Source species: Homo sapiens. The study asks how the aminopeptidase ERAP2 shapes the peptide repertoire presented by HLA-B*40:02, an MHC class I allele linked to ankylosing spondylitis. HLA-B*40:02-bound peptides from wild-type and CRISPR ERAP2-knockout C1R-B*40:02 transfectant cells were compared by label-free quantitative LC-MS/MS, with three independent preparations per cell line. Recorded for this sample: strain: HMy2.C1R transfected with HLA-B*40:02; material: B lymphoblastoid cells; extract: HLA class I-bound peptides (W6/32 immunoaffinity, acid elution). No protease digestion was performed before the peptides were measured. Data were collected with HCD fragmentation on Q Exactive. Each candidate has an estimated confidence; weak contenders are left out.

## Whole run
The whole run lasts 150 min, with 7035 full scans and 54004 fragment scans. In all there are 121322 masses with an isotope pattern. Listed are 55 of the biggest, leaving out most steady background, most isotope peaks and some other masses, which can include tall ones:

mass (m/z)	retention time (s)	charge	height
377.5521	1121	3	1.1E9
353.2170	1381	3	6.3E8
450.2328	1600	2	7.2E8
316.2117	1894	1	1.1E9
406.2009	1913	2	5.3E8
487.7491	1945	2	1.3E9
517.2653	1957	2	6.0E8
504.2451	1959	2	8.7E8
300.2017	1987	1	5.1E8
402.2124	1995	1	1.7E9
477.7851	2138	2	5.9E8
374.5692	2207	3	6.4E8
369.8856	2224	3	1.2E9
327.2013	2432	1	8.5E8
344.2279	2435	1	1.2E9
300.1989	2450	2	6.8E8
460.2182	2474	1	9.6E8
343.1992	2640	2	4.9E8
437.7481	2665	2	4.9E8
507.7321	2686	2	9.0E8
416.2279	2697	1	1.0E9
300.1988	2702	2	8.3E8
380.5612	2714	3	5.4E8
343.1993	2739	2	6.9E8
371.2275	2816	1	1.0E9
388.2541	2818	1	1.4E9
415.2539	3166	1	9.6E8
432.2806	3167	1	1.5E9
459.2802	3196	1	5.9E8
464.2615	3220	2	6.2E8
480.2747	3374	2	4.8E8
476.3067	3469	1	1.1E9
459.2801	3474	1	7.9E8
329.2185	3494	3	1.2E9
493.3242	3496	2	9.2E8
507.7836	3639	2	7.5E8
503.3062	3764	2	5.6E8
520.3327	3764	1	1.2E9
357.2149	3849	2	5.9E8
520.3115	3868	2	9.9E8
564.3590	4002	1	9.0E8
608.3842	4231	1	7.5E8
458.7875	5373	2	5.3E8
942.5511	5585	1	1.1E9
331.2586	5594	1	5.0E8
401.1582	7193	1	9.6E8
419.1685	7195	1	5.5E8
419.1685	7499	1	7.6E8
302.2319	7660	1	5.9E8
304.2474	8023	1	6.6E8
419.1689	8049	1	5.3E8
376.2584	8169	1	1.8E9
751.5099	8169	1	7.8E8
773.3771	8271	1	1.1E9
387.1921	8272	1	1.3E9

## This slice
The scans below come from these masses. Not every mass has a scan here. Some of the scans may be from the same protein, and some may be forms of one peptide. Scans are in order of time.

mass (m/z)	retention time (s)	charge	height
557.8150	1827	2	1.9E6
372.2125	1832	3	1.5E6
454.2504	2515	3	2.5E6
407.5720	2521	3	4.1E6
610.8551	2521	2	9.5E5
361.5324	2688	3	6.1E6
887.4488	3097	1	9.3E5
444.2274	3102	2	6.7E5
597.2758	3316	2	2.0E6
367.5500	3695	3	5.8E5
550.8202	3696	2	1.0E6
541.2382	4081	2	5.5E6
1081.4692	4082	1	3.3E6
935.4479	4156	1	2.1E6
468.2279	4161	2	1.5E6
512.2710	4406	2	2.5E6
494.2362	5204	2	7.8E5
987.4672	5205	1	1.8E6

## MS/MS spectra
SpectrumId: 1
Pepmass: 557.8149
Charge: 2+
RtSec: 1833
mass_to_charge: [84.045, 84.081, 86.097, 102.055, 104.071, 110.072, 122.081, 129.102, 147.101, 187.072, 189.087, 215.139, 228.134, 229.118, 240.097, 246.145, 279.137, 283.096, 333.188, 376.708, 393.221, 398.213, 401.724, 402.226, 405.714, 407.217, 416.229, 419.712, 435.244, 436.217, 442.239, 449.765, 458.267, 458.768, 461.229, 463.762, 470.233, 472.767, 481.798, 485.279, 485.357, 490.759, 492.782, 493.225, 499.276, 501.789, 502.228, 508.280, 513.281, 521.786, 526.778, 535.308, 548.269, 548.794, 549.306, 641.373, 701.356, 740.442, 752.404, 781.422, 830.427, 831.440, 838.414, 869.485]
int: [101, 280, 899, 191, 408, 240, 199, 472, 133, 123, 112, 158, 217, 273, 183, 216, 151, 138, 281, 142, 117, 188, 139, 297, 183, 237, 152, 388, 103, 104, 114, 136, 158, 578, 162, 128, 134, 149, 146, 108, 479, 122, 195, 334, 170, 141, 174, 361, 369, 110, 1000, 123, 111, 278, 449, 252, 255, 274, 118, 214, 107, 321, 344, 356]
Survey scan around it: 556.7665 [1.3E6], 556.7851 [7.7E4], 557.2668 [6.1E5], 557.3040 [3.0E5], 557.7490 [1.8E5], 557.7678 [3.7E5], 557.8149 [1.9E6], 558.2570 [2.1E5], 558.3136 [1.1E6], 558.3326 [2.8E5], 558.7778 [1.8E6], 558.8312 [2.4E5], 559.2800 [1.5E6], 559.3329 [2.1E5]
Assignment: REQVKVEQV
Est. probability: 0.99
Peak identities: 246.145 (y2+); 513.281 (b4+); 641.373 (b5+); 740.442 (b6+); 869.485 (b7+); 435.244 (b7++); 499.276 (b8++); 228.134 (y2-H2O+); 229.118 (y2-NH3+); 490.759 (b8-NH3++); 549.306 (parent-NH3++); 84.045 (immonium E-H2O); 84.081 (immonium K-NH3); 102.055 (immonium E)

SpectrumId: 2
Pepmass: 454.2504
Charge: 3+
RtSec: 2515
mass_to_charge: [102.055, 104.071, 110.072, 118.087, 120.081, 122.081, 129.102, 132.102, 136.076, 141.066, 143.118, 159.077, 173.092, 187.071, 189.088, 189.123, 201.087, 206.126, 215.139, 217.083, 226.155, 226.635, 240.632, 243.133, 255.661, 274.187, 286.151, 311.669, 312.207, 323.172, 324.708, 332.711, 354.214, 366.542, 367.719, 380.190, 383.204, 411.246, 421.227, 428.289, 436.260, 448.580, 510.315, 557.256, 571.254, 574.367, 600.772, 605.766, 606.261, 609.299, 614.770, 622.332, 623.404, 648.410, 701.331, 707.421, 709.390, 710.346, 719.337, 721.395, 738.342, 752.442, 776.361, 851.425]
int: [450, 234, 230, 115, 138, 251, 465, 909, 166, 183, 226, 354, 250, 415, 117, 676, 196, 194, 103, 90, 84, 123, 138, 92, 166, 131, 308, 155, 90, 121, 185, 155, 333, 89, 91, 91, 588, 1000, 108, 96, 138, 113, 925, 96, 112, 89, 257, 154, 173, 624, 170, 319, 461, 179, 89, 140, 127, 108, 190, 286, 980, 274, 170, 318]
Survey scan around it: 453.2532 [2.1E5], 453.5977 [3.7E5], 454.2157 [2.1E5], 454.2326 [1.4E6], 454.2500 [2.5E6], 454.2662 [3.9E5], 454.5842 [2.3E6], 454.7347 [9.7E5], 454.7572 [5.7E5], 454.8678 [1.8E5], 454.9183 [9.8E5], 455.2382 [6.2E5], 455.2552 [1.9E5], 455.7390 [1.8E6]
Assignment: REPPEELVHRV
Est. probability: 0.99
Peak identities: 118.087 (y1+); 274.187 (y2+); 411.246 (y3+); 206.126 (y3++); 510.315 (y4+); 255.661 (y4++); 623.404 (y5+); 752.442 (y6+); 286.151 (b2+); 383.204 (b3+); 240.632 (b4++); 609.299 (b5+); 738.342 (b6+); 851.425 (b7+); 622.332 (b10++); 367.719 (y6-H2O++); 710.346 (a6+); 215.139 (int(EL-CO)); 243.133 (int(EL)); 102.055 (immonium E); 110.072 (immonium H)

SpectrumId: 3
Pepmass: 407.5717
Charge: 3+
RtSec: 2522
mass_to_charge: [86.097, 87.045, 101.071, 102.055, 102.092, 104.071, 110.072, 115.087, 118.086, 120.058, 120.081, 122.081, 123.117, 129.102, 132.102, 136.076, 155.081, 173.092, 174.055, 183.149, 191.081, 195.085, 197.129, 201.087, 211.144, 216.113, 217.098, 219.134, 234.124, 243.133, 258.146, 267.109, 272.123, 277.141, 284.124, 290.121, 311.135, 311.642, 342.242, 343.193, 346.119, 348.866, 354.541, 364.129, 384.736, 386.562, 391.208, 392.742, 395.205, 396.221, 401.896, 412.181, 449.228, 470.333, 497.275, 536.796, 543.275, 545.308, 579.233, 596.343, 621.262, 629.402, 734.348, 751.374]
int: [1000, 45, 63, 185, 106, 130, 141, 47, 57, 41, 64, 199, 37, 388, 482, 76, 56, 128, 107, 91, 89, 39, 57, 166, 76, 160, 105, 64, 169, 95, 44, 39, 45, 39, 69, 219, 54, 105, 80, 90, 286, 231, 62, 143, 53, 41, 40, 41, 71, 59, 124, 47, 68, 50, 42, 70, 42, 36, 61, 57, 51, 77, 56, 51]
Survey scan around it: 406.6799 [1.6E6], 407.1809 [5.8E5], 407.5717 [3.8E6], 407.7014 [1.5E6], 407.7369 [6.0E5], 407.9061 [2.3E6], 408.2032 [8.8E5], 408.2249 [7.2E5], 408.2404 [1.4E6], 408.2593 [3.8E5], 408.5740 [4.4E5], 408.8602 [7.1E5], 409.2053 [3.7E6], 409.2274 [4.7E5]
Assignment: KEHENLKPLL
Est. probability: 0.99
Peak identities: 132.102 (y1+); 342.242 (y3+); 470.333 (y4+); 258.146 (b2+); 395.205 (b3+); 751.374 (b6+); 545.308 (b9++); 621.262 (b5-NH3+); 311.135 (b5-NH3++); 734.348 (b6-NH3+); 536.796 (b9-NH3++); 401.896 (parent-NH3+++); 86.097 (immonium L/I); 102.055 (immonium E); 110.072 (immonium H)

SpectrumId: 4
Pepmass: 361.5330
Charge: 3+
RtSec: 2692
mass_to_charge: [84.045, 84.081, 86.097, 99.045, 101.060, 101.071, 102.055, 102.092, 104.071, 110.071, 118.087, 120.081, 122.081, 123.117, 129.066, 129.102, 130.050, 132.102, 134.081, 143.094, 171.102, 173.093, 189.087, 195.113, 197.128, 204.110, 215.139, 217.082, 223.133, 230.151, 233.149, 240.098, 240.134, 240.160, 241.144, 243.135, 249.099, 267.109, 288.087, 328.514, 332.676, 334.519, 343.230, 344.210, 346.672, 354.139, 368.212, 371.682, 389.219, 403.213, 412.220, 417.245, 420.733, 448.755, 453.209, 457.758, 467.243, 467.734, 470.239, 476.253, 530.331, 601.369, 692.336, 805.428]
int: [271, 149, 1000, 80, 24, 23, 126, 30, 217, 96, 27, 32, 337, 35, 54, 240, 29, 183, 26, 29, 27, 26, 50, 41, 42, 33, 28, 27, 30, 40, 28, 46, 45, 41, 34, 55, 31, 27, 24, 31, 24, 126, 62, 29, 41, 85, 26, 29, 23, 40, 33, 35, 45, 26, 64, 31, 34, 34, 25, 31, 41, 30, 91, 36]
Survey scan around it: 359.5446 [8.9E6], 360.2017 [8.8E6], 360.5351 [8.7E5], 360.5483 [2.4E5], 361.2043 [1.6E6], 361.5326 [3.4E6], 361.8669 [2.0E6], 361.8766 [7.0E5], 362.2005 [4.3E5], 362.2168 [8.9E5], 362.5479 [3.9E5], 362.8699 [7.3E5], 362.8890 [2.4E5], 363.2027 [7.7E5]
Assignment: SEHVKLEQL
Est. probability: 0.95
Peak identities: 132.102 (y1+); 217.082 (b2+); 354.139 (b3+); 453.209 (b4+); 412.220 (b7++); 476.253 (b8++); 243.135 (y2-NH3+); 805.428 (b7-H2O+); 403.213 (b7-H2O++); 467.243 (b8-H2O++); 467.734 (b8-NH3++); 189.087 (a2+); 84.045 (immonium E-H2O); 84.081 (immonium K-NH3); 86.097 (immonium L/I); 101.071 (immonium Q); 102.055 (immonium E); 110.071 (immonium H)

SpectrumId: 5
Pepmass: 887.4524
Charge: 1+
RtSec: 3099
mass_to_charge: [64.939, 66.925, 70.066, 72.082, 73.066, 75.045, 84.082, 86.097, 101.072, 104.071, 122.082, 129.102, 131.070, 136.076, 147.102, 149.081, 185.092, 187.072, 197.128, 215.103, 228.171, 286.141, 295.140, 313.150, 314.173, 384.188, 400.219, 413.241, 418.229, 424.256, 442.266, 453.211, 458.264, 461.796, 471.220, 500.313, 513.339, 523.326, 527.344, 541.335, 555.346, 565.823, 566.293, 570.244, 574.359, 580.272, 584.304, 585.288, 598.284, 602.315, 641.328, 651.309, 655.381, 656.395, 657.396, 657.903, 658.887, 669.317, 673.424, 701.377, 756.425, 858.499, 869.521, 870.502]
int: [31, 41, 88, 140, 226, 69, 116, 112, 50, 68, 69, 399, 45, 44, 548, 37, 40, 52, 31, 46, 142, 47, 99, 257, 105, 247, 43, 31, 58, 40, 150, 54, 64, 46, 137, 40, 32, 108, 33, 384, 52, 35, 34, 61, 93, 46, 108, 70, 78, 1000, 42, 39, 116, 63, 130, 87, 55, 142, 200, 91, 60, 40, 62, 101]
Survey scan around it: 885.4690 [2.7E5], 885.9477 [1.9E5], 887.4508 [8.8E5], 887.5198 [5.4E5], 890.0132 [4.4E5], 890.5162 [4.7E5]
Assignment: GEVPSQASL
Est. probability: 0.90
Peak identities: 418.229 (y4+); 602.315 (y6+); 701.377 (y7+); 187.072 (b2+); 286.141 (b3+); 598.284 (b6+); 669.317 (b7+); 400.219 (y4-H2O+); 584.304 (y6-H2O+); 585.288 (y6-NH3+); 580.272 (b6-H2O+); 651.309 (b7-H2O+); 641.328 (a7+); 295.140 (int(PSQ-H2O)); 313.150 (int(PSQ)); 384.188 (int(PSQA)); 471.220 (int(PSQAS)); 70.066 (immonium P); 72.082 (immonium V); 86.097 (immonium L/I); 101.072 (immonium Q)

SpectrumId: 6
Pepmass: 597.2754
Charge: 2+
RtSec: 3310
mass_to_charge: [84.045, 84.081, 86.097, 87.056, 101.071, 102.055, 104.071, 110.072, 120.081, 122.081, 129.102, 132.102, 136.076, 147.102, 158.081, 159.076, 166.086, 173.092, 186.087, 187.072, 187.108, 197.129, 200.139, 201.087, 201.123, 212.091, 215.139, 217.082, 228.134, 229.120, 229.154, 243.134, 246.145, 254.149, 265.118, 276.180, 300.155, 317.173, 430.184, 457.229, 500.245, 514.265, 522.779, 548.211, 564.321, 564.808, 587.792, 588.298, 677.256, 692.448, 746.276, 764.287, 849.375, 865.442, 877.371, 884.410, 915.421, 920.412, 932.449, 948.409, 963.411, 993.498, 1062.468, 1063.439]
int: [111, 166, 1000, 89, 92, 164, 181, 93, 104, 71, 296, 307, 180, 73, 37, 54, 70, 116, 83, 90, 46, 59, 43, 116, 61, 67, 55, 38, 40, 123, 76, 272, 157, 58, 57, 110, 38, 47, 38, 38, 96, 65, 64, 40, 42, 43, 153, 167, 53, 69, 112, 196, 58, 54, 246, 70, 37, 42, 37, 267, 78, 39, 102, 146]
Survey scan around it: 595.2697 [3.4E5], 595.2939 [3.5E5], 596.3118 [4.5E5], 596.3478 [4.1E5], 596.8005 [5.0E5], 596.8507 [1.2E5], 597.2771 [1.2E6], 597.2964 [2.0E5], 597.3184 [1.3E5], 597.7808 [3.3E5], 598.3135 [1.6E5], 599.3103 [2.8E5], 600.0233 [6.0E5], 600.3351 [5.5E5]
Assignment: REM[+15.9949]DESLANL
Est. probability: 0.99
Peak identities: 132.102 (y1+); 246.145 (y2+); 548.211 (b4+); 677.256 (b5+); 764.287 (b6+); 877.371 (b7+); 948.409 (b8+); 228.134 (y2-H2O+); 229.120 (y2-NH3+); 300.155 (y3-NH3+); 746.276 (b6-H2O+); 430.184 (b7-H2O++); 884.410 (b8-CH4SO+); 849.375 (a7+); 920.412 (a8+); 84.045 (immonium E-H2O); 86.097 (immonium L/I); 87.056 (immonium N); 102.055 (immonium E)

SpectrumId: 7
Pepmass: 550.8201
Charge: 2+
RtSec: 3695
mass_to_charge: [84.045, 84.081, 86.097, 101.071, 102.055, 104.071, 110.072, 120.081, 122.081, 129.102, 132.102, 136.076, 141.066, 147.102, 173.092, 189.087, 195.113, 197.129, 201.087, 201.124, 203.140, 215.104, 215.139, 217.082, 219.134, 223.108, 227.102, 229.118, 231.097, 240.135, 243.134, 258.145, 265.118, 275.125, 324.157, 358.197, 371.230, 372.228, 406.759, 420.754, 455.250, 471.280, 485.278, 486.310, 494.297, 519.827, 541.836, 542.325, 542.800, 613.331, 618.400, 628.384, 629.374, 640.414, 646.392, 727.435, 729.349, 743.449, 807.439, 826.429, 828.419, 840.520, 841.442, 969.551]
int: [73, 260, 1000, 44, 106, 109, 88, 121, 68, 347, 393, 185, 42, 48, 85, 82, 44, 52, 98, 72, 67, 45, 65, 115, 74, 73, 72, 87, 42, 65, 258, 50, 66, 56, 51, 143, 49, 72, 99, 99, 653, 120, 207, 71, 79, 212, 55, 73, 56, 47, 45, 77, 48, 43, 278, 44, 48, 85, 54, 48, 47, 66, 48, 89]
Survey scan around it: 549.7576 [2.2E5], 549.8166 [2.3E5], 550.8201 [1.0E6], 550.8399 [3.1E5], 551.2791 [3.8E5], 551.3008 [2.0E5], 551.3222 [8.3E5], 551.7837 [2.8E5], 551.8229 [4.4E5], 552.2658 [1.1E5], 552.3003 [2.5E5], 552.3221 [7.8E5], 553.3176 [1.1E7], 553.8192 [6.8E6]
Assignment: KEKFIPPEL
Est. probability: 0.99
Peak identities: 132.102 (y1+); 358.197 (y3+); 455.250 (y4+); 258.145 (b2+); 646.392 (b5+); 743.449 (b6+); 372.228 (b6++); 420.754 (b7++); 969.551 (b8+); 485.278 (b8++); 243.134 (y2-H2O+); 240.135 (b2-H2O+); 628.384 (b5-H2O+); 629.374 (b5-NH3+); 618.400 (a5+); 195.113 (int(PP)); 227.102 (int(PE)); 324.157 (int(PPE)); 486.310 (int(KFIP)); 84.045 (immonium E-H2O); 84.081 (immonium K-NH3); 86.097 (immonium L/I); 102.055 (immonium E); 120.081 (immonium F)

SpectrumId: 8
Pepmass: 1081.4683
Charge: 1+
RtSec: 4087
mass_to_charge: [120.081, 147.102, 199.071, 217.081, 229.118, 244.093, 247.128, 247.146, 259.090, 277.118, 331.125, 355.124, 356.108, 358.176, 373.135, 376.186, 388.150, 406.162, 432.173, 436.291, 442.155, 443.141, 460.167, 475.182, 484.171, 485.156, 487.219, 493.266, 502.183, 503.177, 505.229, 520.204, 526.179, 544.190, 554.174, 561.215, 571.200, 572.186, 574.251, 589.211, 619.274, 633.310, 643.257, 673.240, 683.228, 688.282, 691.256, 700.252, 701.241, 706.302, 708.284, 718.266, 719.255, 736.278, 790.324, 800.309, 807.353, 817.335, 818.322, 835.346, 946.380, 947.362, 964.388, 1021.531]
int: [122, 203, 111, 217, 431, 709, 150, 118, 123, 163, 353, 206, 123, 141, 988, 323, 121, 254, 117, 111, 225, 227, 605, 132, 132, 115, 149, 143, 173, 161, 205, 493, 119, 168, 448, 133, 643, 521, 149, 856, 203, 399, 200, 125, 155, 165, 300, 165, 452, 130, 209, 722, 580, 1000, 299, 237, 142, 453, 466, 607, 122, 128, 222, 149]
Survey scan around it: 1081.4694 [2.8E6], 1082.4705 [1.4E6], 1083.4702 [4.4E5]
Assignment: SENEEFVEV
Est. probability: 0.99
Peak identities: 247.128 (y2+); 493.266 (y4+); 217.081 (b2+); 331.125 (b3+); 460.167 (b4+); 589.211 (b5+); 736.278 (b6+); 835.346 (b7+); 964.388 (b8+); 229.118 (y2-H2O+); 442.155 (b4-H2O+); 443.141 (b4-NH3+); 571.200 (b5-H2O+); 572.186 (b5-NH3+); 718.266 (b6-H2O+); 719.255 (b6-NH3+); 817.335 (b7-H2O+); 818.322 (b7-NH3+); 946.380 (b8-H2O+); 947.362 (b8-NH3+); 432.173 (a4+); 561.215 (a5+); 708.284 (a6+); 807.353 (a7+); 244.093 (int(EN)); 247.146 (int(FV)); 259.090 (int(EE)); 277.118 (int(EF)); 355.124 (int(ENE-H2O)); 358.176 (int(EFV-H2O)); 373.135 (int(ENE)); 376.186 (int(EFV)); 388.150 (int(EEF-H2O)); 406.162 (int(EEF)); 505.229 (int(EEFV)); 520.204 (int(NEEF)); 120.081 (immonium F)

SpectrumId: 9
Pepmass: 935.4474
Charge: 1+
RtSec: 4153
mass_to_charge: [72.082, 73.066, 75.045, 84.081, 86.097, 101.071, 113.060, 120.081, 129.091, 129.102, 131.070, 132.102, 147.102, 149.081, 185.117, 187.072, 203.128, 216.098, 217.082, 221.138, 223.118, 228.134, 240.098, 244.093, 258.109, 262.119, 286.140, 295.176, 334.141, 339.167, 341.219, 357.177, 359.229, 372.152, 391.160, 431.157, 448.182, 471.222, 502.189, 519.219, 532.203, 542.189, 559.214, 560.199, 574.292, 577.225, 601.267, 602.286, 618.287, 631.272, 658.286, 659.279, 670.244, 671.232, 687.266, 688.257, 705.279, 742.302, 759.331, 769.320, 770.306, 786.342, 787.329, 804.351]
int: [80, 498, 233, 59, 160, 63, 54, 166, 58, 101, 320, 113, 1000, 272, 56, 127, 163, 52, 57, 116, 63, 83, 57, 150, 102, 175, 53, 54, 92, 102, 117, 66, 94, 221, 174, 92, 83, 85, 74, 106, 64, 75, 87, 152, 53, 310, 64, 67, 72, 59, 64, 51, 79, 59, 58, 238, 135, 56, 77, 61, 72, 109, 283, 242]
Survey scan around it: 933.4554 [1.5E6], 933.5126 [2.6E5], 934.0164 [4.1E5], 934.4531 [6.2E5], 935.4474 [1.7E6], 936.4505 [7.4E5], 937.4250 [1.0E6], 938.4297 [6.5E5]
Assignment: GEFNEQVL
Est. probability: 0.98
Peak identities: 132.102 (y1+); 359.229 (y3+); 187.072 (b2+); 334.141 (b3+); 448.182 (b4+); 577.225 (b5+); 705.279 (b6+); 804.351 (b7+); 341.219 (y3-H2O+); 431.157 (b4-NH3+); 559.214 (b5-H2O+); 560.199 (b5-NH3+); 687.266 (b6-H2O+); 688.257 (b6-NH3+); 786.342 (b7-H2O+); 787.329 (b7-NH3+); 339.167 (int(EQV-H2O)); 357.177 (int(EQV)); 372.152 (int(NEQ)); 391.160 (int(EFN)); 471.222 (int(NEQV)); 519.219 (int(FNEQ)); 72.082 (immonium V); 86.097 (immonium L/I); 101.071 (immonium Q); 120.081 (immonium F)

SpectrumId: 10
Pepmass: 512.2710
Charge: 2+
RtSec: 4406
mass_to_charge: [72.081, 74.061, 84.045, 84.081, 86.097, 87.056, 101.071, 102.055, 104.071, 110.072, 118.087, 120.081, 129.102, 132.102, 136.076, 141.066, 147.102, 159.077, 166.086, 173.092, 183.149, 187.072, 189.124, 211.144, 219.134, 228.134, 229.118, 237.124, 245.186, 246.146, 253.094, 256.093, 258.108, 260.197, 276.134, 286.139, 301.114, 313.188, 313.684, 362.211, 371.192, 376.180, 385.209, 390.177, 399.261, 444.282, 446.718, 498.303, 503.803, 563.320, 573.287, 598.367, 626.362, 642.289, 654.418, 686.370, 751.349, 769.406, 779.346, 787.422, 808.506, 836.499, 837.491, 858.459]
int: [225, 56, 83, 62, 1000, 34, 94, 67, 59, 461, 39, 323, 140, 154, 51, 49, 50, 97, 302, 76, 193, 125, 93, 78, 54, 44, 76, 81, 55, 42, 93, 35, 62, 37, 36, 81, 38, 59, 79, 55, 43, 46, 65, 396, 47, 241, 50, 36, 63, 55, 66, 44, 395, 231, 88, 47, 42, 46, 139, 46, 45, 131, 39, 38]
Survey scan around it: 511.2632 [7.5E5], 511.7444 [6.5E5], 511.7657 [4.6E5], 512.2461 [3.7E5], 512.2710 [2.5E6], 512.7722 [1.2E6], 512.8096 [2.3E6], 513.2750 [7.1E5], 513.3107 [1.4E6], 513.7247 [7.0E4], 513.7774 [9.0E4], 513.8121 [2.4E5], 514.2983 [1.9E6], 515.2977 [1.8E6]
Assignment: KESDIITAF
Est. probability: 0.95
Peak identities: 166.086 (y1+); 237.124 (y2+); 573.287 (b5+); 686.370 (b6+); 787.422 (b7+); 858.459 (b8+); 769.406 (b7-H2O+); 385.209 (b7-H2O++); 399.261 (int(IITA)); 74.061 (immonium T); 84.045 (immonium E-H2O); 84.081 (immonium K-NH3); 86.097 (immonium L/I); 102.055 (immonium E); 120.081 (immonium F)

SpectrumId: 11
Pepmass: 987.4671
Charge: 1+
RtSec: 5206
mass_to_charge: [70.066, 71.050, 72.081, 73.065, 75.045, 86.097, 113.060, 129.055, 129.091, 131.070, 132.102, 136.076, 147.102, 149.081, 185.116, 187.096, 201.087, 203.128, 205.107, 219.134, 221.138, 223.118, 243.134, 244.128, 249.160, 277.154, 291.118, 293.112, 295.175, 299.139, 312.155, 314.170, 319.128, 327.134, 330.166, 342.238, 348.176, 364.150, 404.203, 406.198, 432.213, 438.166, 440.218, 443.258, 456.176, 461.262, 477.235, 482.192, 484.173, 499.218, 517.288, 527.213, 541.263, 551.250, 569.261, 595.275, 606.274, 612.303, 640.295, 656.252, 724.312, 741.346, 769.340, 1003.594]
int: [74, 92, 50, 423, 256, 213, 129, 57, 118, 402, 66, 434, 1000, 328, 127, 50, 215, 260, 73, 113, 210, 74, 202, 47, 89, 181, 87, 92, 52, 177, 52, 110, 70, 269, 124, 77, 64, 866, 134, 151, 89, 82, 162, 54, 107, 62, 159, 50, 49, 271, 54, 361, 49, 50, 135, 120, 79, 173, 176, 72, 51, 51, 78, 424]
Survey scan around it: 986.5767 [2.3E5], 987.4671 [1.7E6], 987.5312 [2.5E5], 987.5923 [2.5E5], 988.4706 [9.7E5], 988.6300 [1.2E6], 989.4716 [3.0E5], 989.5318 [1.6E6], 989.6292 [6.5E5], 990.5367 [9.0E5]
Assignment: AEYYLESL
Est. probability: 0.99
Peak identities: 132.102 (y1+); 219.134 (y2+); 348.176 (y3+); 461.262 (y4+); 201.087 (b2+); 364.150 (b3+); 527.213 (b4+); 640.295 (b5+); 769.340 (b6+); 330.166 (y3-H2O+); 499.218 (a4+); 612.303 (a5+); 741.346 (a6+); 406.198 (int(YLE)); 438.166 (int(EYY-H2O)); 440.218 (int(YYL)); 456.176 (int(EYY)); 569.261 (int(EYYL)); 86.097 (immonium L/I); 136.076 (immonium Y)

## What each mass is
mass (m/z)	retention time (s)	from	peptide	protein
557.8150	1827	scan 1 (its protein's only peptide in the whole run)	REQVKVEQV	BRD1 (rests on one peptide)
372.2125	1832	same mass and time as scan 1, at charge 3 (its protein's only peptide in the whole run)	REQVKVEQV	BRD1 (rests on one peptide)
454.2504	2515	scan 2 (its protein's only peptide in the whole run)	REPPEELVHRV	ADAM17 (rests on one peptide)
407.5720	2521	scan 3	KEHENLKPLL	GCC2
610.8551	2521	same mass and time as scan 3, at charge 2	KEHENLKPLL	GCC2
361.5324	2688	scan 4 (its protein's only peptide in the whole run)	SEHVKLEQL	ARHGAP1 (rests on one peptide)
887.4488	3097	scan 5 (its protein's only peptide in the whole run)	GEVPSQASL	ZNF18 (rests on one peptide)
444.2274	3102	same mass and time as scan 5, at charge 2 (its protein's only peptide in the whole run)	GEVPSQASL	ZNF18 (rests on one peptide)
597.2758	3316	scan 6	REM[+15.9949]DESLANL	KDM1A
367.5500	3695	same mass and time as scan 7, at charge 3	KEKFIPPEL	DMXL1 (or a close relative)
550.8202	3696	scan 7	KEKFIPPEL	DMXL1 (or a close relative)
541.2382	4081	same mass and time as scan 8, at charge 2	SENEEFVEV	PRKAR1A
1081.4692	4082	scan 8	SENEEFVEV	PRKAR1A
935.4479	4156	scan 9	GEFNEQVL	SIK2
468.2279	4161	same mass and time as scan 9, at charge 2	GEFNEQVL	SIK2
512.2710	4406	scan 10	KESDIITAF	DMXL1
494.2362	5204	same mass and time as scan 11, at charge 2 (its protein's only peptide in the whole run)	AEYYLESL	NDUFB3 (rests on one peptide)
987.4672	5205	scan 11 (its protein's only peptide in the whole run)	AEYYLESL	NDUFB3 (rests on one peptide)

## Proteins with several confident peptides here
- Scans 7 and 10: 2 peptides of DmX-like protein 1 (DMXL1, Q9Y485). These scans cover residues 2421-2429 and 2638-2646 of its 3027 residues. 1 of the peptides could also come from a close relative.